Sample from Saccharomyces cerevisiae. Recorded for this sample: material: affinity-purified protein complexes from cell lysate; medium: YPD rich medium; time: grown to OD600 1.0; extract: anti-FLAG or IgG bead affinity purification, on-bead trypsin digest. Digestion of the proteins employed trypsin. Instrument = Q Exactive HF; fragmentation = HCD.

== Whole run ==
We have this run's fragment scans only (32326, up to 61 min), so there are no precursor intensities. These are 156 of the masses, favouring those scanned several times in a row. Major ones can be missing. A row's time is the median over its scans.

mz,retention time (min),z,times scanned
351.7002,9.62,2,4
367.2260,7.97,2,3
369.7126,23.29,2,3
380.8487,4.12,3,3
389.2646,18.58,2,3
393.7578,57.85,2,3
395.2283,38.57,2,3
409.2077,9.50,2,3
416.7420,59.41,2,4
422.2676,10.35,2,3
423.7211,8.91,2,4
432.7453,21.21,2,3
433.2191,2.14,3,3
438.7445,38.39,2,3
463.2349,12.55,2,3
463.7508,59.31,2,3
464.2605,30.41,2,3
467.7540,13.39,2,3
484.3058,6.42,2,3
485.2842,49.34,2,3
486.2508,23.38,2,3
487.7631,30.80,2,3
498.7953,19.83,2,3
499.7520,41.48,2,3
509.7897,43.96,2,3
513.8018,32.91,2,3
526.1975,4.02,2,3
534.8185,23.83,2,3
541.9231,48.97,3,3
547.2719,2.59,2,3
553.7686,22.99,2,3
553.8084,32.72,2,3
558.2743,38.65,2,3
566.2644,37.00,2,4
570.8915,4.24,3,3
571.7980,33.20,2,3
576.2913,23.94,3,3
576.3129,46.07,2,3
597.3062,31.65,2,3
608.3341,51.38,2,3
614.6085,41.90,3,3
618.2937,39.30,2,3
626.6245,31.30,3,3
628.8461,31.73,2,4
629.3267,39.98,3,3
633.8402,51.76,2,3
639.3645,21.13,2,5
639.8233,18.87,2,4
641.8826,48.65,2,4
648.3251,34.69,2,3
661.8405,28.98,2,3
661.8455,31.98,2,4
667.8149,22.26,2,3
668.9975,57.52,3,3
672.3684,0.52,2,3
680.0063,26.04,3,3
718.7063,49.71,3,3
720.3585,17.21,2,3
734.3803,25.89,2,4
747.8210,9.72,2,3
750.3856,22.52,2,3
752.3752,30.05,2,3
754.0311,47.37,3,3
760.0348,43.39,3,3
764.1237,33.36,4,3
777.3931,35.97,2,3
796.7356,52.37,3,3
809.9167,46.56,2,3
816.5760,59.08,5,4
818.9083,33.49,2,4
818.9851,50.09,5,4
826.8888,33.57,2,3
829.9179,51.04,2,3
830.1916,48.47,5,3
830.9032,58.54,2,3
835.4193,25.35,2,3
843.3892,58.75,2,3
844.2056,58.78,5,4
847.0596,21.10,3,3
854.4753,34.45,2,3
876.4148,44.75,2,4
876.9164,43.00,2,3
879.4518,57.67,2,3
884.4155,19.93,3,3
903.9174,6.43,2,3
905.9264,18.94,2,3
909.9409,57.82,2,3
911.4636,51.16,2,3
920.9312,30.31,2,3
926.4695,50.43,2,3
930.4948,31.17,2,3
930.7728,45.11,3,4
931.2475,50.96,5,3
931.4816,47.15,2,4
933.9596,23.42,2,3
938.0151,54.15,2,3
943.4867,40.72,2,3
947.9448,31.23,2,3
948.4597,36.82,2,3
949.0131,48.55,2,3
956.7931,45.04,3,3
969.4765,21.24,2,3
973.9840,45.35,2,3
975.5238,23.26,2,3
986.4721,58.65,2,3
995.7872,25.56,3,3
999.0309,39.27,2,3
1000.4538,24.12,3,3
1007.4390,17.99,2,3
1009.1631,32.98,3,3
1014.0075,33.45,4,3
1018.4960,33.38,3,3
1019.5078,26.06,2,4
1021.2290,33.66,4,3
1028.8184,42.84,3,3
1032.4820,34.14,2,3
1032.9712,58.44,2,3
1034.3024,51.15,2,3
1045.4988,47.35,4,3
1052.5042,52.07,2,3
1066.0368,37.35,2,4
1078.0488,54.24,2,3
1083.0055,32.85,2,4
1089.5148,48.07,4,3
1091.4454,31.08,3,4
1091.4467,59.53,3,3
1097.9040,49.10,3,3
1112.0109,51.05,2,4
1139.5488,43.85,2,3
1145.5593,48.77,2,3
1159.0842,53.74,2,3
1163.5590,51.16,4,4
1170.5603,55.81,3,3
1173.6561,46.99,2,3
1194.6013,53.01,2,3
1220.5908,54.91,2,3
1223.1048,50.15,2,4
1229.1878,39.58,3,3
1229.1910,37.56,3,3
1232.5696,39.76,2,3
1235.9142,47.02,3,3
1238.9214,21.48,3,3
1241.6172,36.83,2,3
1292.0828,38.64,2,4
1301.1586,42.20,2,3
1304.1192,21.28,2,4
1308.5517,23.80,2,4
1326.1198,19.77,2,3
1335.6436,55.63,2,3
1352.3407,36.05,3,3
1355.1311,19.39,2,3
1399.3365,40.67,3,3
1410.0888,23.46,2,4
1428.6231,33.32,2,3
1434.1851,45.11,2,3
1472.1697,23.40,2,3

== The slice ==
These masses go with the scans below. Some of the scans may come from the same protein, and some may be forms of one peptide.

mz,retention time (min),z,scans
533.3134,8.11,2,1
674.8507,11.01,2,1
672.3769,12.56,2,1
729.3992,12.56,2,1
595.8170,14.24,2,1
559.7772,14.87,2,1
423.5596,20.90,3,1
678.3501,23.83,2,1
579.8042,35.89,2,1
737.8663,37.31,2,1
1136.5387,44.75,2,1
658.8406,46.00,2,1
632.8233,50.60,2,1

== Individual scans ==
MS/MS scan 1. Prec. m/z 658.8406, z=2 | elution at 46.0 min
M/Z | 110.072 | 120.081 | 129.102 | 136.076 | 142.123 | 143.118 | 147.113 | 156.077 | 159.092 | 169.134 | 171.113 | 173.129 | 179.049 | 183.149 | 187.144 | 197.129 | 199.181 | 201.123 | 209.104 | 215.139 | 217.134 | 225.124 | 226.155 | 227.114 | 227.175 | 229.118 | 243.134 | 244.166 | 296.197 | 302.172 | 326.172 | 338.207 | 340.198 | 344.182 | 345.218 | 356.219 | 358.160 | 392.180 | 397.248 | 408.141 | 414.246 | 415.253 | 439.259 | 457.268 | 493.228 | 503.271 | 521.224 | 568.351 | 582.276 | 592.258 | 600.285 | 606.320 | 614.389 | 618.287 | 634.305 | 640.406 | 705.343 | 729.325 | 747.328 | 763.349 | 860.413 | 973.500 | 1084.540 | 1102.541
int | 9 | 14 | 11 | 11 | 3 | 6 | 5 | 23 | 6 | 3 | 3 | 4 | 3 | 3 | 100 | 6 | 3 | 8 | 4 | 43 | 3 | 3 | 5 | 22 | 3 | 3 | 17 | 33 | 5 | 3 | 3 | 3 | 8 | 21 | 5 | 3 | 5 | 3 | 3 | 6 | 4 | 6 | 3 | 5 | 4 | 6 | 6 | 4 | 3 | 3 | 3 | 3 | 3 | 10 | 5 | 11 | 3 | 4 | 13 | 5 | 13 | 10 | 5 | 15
Ion assignments:
| m/z | ion |
|---|---|
| 156.077 | y1 |
| 227.114 | y2 |
| 340.198 | y3 |
| 618.287 | y5 |
| 747.328 | y6 |
| 860.413 | y7 |
| 973.500 | y8 |
| 1102.541 | y9 |
| 215.139 | b2 |
| 344.182 | b3 |
| 457.268 | b4 |
| 209.104 | y2-H2O |
| 729.325 | y6-H2O |
| 1084.540 | y9-H2O |
| 197.129 | b2-H2O |
| 326.172 | b3-H2O |
| 439.259 | b4-H2O |
| 187.144 | a2 |
| 199.181 | internal LL-CO |
| 225.124 | internal IE-H2O |
| 227.175 | internal LL |
| 243.134 | internal IE |
| 338.207 | internal IEL-H2O |
| 356.219 | internal IEL |
| 358.160 | internal LED |
| 392.180 | internal DYI |
| 408.141 | internal EDY |
| 521.224 | internal LEDY |
| 110.072 | imm(H) |
| 136.076 | imm(Y) |
Likeliest peptide: TIELLEDYIAH, firm

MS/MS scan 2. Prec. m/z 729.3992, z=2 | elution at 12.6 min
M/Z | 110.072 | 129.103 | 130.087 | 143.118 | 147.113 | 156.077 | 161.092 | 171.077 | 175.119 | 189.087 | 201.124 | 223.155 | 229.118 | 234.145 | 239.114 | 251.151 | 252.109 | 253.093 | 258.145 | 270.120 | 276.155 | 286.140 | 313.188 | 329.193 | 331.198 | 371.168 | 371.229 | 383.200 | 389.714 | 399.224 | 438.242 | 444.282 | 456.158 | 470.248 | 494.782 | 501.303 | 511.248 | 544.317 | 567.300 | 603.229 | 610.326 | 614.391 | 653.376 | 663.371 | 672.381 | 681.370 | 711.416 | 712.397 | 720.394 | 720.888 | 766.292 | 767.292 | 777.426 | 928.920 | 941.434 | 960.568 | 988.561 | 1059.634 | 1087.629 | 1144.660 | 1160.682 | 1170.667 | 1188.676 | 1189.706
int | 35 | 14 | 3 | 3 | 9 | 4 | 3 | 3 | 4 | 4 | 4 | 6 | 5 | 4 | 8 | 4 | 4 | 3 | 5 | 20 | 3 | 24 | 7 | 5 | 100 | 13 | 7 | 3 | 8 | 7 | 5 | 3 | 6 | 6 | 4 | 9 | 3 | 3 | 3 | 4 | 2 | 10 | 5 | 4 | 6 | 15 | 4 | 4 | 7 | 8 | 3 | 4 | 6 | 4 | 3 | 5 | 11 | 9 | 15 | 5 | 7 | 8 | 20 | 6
Ion assignments:
| m/z | ion |
|---|---|
| 270.120 | y2 |
| 371.168 | y3 |
| 777.426 | y7 |
| 383.200 | b3 |
| 681.370 | b6 |
| 389.714 | b7++ |
| 438.242 | b8++ |
| 988.561 | b9 |
| 494.782 | b9++ |
| 1087.629 | b10 |
| 544.317 | b10++ |
| 1188.676 | b11 |
| 663.371 | b12++ |
| 252.109 | y2-H2O |
| 253.093 | y2-NH3 |
| 1170.667 | b11-H2O |
| 653.376 | a6 |
| 960.568 | a9 |
| 1059.634 | a10 |
| 1160.682 | a11 |
| 720.394 | prec-H2O++ |
| 720.888 | prec-NH3++ |
| 110.072 | imm(H) |
Likeliest peptide: RPEGQLPPIVTHN, firm

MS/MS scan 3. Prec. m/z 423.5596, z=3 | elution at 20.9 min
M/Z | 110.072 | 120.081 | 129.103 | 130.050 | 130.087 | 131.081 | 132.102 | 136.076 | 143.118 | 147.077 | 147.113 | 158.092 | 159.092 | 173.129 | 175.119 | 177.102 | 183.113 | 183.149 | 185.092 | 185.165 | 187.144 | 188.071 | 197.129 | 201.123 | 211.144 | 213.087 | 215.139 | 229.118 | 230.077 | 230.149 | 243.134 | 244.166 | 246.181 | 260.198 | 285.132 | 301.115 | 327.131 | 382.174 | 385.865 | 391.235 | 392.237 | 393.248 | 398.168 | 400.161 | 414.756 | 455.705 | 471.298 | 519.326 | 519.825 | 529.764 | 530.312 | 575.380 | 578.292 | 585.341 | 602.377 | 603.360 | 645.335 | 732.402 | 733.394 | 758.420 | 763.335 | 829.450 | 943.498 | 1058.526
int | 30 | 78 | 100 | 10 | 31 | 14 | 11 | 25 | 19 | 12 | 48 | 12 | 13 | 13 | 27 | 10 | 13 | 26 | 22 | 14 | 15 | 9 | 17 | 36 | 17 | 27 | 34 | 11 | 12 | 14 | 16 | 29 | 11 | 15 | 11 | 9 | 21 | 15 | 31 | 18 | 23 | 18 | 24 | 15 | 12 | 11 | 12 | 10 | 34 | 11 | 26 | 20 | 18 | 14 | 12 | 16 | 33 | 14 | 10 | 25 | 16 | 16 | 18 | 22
Ion assignments:
| m/z | ion |
|---|---|
| 147.113 | y1 |
| 246.181 | y2 |
| 393.248 | y3 |
| 197.129 | y3++ |
| 530.312 | y4 |
| 645.335 | y5 |
| 758.420 | y6 |
| 829.450 | y7 |
| 943.498 | y8 |
| 1058.526 | y9 |
| 529.764 | y9++ |
| 578.292 | y10++ |
| 385.865 | y10+++ |
| 211.144 | b2 |
| 129.103 | y1-H2O |
| 130.087 | y1-NH3 |
| 183.149 | a2 |
| 301.115 | internal DNA |
| 327.131 | internal PDN |
| 398.168 | internal PDNA |
| 400.161 | internal DHF |
| 110.072 | imm(H) |
| 120.081 | imm(F) |
Likeliest peptide: LPDNAIDHFVK, firm

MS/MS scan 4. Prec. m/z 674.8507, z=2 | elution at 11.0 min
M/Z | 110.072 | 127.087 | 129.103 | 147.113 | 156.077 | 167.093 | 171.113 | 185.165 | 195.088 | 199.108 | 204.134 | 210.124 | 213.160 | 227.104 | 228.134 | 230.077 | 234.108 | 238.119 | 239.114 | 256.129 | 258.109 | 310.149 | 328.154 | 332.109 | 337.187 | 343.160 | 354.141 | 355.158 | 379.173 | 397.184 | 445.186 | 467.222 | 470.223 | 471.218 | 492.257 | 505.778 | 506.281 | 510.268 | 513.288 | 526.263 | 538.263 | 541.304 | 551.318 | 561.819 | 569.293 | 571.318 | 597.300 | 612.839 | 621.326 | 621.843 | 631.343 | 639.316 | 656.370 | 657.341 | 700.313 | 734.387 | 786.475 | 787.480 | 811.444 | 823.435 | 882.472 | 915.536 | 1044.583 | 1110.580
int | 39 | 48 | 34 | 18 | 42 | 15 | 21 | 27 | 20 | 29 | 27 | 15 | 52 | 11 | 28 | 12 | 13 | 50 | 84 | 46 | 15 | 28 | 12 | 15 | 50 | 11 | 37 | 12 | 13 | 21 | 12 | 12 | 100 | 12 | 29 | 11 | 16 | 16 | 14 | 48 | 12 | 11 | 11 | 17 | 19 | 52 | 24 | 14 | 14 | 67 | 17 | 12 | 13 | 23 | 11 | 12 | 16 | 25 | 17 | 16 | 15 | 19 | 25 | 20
Ion assignments:
| m/z | ion |
|---|---|
| 156.077 | y1 |
| 526.263 | y5 |
| 597.300 | y6 |
| 882.472 | y9 |
| 1110.580 | y11 |
| 239.114 | b2 |
| 354.141 | b3 |
| 467.222 | b4 |
| 538.263 | b5 |
| 639.316 | b6 |
| 823.435 | b8 |
| 310.149 | y3-H2O |
| 734.387 | b7-H2O |
| 510.268 | a5 |
| 110.072 | imm(H) |
Likeliest peptide: THDLATIAPTTAH, good

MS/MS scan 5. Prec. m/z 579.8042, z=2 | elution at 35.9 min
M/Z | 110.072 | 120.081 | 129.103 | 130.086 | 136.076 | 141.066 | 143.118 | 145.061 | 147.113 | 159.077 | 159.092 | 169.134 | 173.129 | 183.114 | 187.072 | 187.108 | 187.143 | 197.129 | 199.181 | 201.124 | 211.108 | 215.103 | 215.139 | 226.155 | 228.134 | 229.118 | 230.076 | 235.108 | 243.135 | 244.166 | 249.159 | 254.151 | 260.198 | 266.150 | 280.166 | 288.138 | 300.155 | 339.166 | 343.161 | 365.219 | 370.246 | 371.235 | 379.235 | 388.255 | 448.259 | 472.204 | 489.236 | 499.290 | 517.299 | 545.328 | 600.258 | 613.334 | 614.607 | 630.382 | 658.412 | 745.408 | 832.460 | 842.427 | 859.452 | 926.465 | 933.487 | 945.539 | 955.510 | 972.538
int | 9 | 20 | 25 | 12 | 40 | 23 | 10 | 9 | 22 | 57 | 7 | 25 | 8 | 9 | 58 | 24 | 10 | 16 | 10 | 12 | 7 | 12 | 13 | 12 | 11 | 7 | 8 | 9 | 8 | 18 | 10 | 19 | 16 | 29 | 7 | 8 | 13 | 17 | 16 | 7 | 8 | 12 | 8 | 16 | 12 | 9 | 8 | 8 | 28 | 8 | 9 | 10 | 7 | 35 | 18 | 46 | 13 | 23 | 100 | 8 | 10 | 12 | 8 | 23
Ion assignments:
| m/z | ion |
|---|---|
| 147.113 | y1 |
| 260.198 | y2 |
| 388.255 | y3 |
| 517.299 | y4 |
| 630.382 | y5 |
| 745.408 | y6 |
| 859.452 | y7 |
| 972.538 | y8 |
| 187.072 | b2 |
| 300.155 | b3 |
| 129.103 | y1-H2O |
| 130.086 | y1-NH3 |
| 370.246 | y3-H2O |
| 499.290 | y4-H2O |
| 842.427 | y7-NH3 |
| 955.510 | y8-NH3 |
| 159.077 | a2 |
| 201.124 | internal DL-CO |
| 215.139 | internal LE-CO |
| 228.134 | internal LN |
| 229.118 | internal DL |
| 230.076 | internal ND |
| 243.135 | internal LE |
| 343.161 | internal LND |
| 472.204 | internal NDLE |
Likeliest peptide: DALNDLEQLK, firm

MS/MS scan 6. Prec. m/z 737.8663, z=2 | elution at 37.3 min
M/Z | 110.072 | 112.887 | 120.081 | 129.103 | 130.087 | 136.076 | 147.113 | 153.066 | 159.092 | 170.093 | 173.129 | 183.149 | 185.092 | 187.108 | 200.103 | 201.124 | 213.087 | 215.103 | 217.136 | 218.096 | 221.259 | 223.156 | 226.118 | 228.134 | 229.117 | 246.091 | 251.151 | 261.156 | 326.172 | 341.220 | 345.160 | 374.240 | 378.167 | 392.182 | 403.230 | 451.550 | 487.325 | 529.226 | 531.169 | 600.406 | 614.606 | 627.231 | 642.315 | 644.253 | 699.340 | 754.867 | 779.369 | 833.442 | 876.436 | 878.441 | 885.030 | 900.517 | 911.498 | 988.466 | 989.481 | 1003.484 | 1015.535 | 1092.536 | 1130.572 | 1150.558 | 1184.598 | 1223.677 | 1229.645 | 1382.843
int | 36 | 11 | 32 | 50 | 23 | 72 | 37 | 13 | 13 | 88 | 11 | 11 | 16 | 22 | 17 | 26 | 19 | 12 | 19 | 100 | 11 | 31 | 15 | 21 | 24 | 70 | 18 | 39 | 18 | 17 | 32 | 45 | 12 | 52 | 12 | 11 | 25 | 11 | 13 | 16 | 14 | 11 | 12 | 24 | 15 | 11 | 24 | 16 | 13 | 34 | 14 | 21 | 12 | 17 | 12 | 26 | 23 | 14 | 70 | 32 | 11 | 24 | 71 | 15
Ion assignments:
| m/z | ion |
|---|---|
| 147.113 | y1 |
| 261.156 | y2 |
| 374.240 | y3 |
| 487.325 | y4 |
| 600.406 | y5 |
| 900.517 | y8 |
| 1015.535 | y9 |
| 1130.572 | y10 |
| 1229.645 | y11 |
| 246.091 | b2 |
| 345.160 | b3 |
| 129.103 | y1-H2O |
| 130.087 | y1-NH3 |
| 218.096 | a2 |
| 341.220 | internal ILN |
Likeliest peptide: NMVDDANDLILNK, firm

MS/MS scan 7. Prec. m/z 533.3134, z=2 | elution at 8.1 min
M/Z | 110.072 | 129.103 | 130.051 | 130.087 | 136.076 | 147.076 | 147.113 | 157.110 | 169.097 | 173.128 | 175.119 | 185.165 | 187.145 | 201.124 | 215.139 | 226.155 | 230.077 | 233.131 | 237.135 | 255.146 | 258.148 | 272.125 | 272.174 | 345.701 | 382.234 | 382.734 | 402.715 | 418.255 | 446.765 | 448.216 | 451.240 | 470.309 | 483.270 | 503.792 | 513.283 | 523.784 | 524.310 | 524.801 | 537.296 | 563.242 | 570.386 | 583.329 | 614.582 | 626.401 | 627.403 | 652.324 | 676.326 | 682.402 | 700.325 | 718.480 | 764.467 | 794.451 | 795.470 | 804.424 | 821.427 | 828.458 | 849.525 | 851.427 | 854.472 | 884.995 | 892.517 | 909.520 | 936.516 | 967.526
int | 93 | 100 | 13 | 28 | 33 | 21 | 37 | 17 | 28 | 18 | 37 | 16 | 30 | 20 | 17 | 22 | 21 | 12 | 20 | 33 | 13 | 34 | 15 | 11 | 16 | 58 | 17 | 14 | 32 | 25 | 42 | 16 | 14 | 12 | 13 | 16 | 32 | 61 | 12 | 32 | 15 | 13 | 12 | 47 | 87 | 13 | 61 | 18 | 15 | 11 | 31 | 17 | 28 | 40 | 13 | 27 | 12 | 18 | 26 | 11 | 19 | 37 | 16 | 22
Ion assignments:
| m/z | ion |
|---|---|
| 175.119 | y1 |
| 272.174 | y2 |
| 513.283 | y5 |
| 909.520 | y9 |
| 794.451 | b8 |
| 157.110 | y1-H2O |
| 255.146 | y2-NH3 |
| 237.135 | b2-NH3 |
| 345.701 | b7-NH3++ |
| 524.310 | prec-H2O++ |
| 524.801 | prec-NH3++ |
Likeliest peptide: RPLSVPGSPR, fair

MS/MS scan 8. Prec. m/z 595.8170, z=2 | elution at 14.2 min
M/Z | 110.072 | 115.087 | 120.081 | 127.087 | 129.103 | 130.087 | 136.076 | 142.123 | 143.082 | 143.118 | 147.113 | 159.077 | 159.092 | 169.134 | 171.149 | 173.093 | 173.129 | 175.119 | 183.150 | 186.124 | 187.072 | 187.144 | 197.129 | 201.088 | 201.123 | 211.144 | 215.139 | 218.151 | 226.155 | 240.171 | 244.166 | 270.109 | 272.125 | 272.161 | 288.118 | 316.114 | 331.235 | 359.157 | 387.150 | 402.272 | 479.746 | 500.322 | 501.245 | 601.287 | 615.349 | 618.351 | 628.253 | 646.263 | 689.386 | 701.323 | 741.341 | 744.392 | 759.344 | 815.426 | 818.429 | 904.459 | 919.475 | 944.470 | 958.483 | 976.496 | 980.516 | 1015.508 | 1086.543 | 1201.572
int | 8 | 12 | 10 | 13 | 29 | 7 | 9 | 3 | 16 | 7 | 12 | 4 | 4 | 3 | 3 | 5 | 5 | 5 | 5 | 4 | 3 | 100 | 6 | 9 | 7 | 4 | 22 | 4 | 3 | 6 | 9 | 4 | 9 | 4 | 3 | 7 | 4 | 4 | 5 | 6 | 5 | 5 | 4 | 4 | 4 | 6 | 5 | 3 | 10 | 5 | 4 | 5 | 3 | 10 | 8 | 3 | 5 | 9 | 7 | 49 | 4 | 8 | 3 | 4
Ion assignments:
| m/z | ion |
|---|---|
| 147.113 | y1 |
| 218.151 | y2 |
| 331.235 | y3 |
| 402.272 | y4 |
| 618.351 | y6 |
| 689.386 | y7 |
| 818.429 | y8 |
| 919.475 | y9 |
| 976.496 | y10 |
| 215.139 | b2 |
| 272.161 | b3 |
| 129.103 | y1-H2O |
| 130.087 | y1-NH3 |
| 201.123 | y2-NH3 |
| 958.483 | y10-H2O |
| 479.746 | y10-H2O++ |
| 197.129 | b2-H2O |
| 187.144 | a2 |
| 244.166 | a3 |
| 159.077 | internal GT |
| 173.093 | internal EA-CO |
| 201.088 | internal EA |
| 270.109 | internal GTE-H2O |
| 288.118 | internal GTE |
| 359.157 | internal GTEA |
Likeliest peptide: TIGTEASEALAK, firm

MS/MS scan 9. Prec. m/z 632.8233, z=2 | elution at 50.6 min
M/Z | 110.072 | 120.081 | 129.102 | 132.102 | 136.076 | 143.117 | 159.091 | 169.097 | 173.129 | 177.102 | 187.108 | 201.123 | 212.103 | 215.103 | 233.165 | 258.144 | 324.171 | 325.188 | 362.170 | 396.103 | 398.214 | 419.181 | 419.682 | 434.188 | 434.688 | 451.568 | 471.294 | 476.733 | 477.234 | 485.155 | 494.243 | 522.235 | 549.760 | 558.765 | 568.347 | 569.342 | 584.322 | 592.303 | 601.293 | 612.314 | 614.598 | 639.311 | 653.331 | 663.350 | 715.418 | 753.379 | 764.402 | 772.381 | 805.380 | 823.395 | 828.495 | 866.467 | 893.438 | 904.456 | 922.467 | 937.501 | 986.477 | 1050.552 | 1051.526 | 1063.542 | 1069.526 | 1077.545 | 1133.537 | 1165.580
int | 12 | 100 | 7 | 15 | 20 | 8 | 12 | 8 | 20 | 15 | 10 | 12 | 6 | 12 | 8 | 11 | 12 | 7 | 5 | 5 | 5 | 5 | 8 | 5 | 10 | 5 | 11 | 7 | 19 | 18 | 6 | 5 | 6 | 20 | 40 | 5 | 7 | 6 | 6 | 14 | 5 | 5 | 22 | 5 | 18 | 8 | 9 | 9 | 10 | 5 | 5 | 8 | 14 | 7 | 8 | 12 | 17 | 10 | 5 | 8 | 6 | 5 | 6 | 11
Ion assignments:
| m/z | ion |
|---|---|
| 132.102 | y1 |
| 653.331 | y6 |
| 1050.552 | y9 |
| 1165.580 | y10 |
| 215.103 | b2 |
| 362.170 | b3 |
| 612.314 | b5 |
| 986.477 | b9 |
| 1133.537 | b10 |
| 187.108 | a2 |
| 584.322 | a5 |
| 522.235 | internal PGYGF |
| 110.072 | imm(H) |
| 120.081 | imm(F) |
| 136.076 | imm(Y) |
Likeliest peptide: VDFIHPGYGFL, firm

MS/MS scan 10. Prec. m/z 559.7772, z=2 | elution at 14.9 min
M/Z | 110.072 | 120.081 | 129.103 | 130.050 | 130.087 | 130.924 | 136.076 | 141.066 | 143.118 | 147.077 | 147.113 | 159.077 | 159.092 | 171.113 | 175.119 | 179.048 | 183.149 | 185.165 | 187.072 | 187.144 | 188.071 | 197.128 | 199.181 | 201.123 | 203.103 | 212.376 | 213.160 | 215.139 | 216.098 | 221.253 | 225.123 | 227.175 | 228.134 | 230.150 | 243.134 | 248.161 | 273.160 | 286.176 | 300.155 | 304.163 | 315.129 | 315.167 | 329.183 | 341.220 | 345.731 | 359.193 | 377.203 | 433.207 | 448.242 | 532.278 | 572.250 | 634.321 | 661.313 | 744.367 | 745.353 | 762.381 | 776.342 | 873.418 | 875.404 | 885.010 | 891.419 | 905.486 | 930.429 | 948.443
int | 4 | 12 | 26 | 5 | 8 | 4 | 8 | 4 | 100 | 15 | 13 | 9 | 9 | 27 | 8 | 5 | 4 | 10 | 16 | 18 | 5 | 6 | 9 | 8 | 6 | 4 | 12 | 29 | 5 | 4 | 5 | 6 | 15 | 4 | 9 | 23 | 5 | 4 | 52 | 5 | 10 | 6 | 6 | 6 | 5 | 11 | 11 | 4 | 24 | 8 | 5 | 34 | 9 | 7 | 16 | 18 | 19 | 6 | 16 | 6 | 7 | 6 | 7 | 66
Ion assignments:
| m/z | ion |
|---|---|
| 147.113 | y1 |
| 248.161 | y2 |
| 377.203 | y3 |
| 448.242 | y4 |
| 634.321 | y5 |
| 762.381 | y6 |
| 891.419 | y7 |
| 948.443 | y8 |
| 171.113 | b2 |
| 228.134 | b3 |
| 129.103 | y1-H2O |
| 130.087 | y1-NH3 |
| 230.150 | y2-H2O |
| 359.193 | y3-H2O |
| 744.367 | y6-H2O |
| 745.353 | y6-NH3 |
| 873.418 | y7-H2O |
| 930.429 | y8-H2O |
| 143.118 | a2 |
| 159.077 | internal GE-CO |
| 187.072 | internal GE |
| 300.155 | internal LGE |
| 315.129 | internal GEQ |
| 159.092 | imm(W) |
Likeliest peptide: GLGEQWAETK, firm

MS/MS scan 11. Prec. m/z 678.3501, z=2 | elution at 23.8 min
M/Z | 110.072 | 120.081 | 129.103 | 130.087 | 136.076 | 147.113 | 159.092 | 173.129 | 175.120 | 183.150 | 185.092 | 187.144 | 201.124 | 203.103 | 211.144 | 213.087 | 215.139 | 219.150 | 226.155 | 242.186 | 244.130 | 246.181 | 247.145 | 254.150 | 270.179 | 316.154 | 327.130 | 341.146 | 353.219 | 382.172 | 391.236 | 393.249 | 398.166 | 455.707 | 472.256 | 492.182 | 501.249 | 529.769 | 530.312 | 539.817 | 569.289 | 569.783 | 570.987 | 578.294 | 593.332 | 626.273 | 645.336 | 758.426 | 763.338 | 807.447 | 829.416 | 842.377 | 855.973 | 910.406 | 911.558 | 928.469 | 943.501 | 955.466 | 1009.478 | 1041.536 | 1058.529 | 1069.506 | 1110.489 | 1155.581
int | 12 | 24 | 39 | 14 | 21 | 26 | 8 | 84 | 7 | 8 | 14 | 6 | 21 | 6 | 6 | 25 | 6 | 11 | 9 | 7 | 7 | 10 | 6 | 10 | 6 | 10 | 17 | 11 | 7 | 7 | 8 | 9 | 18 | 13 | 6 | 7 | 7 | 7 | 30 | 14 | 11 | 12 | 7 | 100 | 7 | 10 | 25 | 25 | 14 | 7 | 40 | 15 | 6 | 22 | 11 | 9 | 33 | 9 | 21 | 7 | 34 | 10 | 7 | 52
Compared with scan 3, this peptide measures about 87.03 Da heavier. Shared peaks include scan 3's y3, y4, y5, y6, y8, y9, y9++ and y10++.
Ion assignments:
| m/z | ion |
|---|---|
| 147.113 | y1 |
| 246.181 | y2 |
| 393.249 | y3 |
| 530.312 | y4 |
| 645.336 | y5 |
| 758.426 | y6 |
| 943.501 | y8 |
| 472.256 | y8++ |
| 1058.529 | y9 |
| 529.769 | y9++ |
| 1155.581 | y10 |
| 578.294 | y10++ |
| 201.124 | b2 |
| 129.103 | y1-H2O |
| 130.087 | y1-NH3 |
| 569.289 | y10-H2O++ |
| 569.783 | y10-NH3++ |
| 173.129 | a2 |
| 270.179 | a3 |
| 183.150 | internal LP-CO |
| 185.092 | internal PD-CO |
| 211.144 | internal LP |
| 213.087 | internal PD |
| 219.150 | internal FV-CO |
| 247.145 | internal FV |
| 327.130 | internal PDN |
| 398.166 | internal PDNA |
| 110.072 | imm(H) |
| 120.081 | imm(F) |
Likeliest peptide: SLPDNAIDHFVK, firm

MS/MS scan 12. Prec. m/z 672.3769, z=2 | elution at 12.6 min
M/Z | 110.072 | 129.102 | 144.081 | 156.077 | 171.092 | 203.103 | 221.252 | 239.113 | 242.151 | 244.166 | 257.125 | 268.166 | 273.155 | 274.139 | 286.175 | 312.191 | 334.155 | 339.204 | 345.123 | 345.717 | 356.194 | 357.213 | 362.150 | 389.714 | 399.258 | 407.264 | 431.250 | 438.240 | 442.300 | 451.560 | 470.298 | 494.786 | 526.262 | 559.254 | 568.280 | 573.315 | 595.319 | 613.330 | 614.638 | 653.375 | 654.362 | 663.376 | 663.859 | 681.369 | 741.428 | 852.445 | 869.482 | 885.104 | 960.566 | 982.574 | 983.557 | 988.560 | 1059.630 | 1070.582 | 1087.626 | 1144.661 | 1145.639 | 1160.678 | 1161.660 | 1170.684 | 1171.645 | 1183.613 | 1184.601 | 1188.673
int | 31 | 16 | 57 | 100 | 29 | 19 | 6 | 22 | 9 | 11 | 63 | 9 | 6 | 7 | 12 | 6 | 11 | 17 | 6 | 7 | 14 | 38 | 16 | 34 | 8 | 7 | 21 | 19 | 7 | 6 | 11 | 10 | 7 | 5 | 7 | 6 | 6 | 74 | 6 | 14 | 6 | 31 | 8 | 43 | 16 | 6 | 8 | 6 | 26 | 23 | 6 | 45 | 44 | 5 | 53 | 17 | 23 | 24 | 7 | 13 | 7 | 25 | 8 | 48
Relative to scan 2, the neutral mass is about 114.04 Da lighter. Shared peaks include that scan's b6, b7++, b8++, b9, b9++, b10 and b11. Shifted by that mass: scan 2's y2 to 156.077 (y1 here), y3 to 257.125 (y2 here), y7 to 663.376 (y6 here).
Ion assignments:
| m/z | ion |
|---|---|
| 156.077 | y1 |
| 257.125 | y2 |
| 356.194 | y3 |
| 663.376 | y6 |
| 568.280 | b5 |
| 681.369 | b6 |
| 389.714 | b7++ |
| 438.240 | b8++ |
| 988.560 | b9 |
| 494.786 | b9++ |
| 1087.626 | b10 |
| 1188.673 | b11 |
| 239.113 | y2-H2O |
| 1171.645 | b11-NH3 |
| 653.375 | a6 |
| 960.566 | a9 |
| 1059.630 | a10 |
| 1160.678 | a11 |
| 663.859 | prec-NH3++ |
| 242.151 | internal QL |
| 339.204 | internal QLP |
| 407.264 | internal PPIV |
| 110.072 | imm(H) |
Likeliest peptide: RPEGQLPPIVTH, firm

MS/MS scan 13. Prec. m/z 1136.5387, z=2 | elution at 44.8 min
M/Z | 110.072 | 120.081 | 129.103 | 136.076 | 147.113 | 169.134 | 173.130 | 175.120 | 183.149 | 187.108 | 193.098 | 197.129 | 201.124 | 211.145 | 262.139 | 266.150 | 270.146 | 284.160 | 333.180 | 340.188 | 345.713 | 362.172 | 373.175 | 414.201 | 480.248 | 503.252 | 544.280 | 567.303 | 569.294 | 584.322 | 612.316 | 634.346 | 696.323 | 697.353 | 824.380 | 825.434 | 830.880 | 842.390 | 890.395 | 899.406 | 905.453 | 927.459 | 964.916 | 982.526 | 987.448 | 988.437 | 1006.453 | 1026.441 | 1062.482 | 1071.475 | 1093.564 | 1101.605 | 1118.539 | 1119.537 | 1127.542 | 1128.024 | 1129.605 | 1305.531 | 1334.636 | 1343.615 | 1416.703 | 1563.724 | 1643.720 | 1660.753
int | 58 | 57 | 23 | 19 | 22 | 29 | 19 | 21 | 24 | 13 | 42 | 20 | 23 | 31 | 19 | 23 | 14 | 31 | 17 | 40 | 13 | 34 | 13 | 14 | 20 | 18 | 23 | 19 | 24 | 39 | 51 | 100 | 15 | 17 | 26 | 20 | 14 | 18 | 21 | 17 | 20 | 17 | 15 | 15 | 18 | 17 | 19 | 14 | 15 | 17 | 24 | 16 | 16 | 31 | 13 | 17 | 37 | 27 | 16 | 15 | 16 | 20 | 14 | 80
Against scan 9, the neutral mass is about 1007.43 Da heavier. Shared peaks include that scan's b3 and b5. Shifted by that mass: scan 9's y6 to 1660.753 (y15 here).
Ion assignments:
| m/z | ion |
|---|---|
| 147.113 | y1 |
| 262.139 | y2 |
| 333.180 | y3 |
| 480.248 | y4 |
| 696.323 | y6 |
| 1026.441 | y9 |
| 1343.615 | y12 |
| 1563.724 | y14 |
| 1660.753 | y15 |
| 830.880 | y15++ |
| 899.406 | y16++ |
| 362.172 | b3 |
| 612.316 | b5 |
| 129.103 | y1-H2O |
| 1643.720 | y15-NH3 |
| 890.395 | y16-H2O++ |
| 187.108 | a2 |
| 584.322 | a5 |
| 1127.542 | prec-H2O++ |
| 1128.024 | prec-NH3++ |
| 110.072 | imm(H) |
| 120.081 | imm(F) |
| 136.076 | imm(Y) |
Likeliest peptide: VDFIHPGYGFLSENSEFADK, good

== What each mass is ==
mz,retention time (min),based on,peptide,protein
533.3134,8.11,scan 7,RPLSVPGSPR (uncertain),"GSY2, if the peptide is right"
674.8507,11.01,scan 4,THDLATIAPTTAH,PYC2 (or a close relative)
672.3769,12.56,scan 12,RPEGQLPPIVTH,GSY2
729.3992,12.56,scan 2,RPEGQLPPIVTHN,GSY2
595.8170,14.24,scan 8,TIGTEASEALAK,RNA1
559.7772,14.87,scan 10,GLGEQWAETK,PYC2 (or a close relative)
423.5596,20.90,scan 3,LPDNAIDHFVK,PYC2 (or a close relative)
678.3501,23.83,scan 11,SLPDNAIDHFVK,PYC2 (or a close relative)
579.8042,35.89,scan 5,DALNDLEQLK,PYC2 (or a close relative)
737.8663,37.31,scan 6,NMVDDANDLILNK,GSY2
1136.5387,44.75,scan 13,VDFIHPGYGFLSENSEFADK,PYC2 (or a close relative)
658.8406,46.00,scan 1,TIELLEDYIAH,RNA1
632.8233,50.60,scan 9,VDFIHPGYGFL,PYC2 (or a close relative)

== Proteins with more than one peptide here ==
- Scans 1 and 8: 2 peptides of Ran GTPase-activating protein 1 (RNA1, P11745). These scans cover residues 53-64 and 124-134 of its 407 residues.
- Scans 2, 6 and 12: 3 peptides of Glycogen [starch] synthase isoform 2 (GSY2, P27472). These scans cover residues 434-458 of its 705 residues. Scan 7 may belong here too.
- Scans 3, 4, 5, 9, 10, 11 and 13: 7 peptides of Pyruvate carboxylase 2 (PYC2, P32327). These scans cover residues 96-115, 579-591, 648-659, 673-682 and 873-882 of its 1180 residues. Each could also come from a close relative.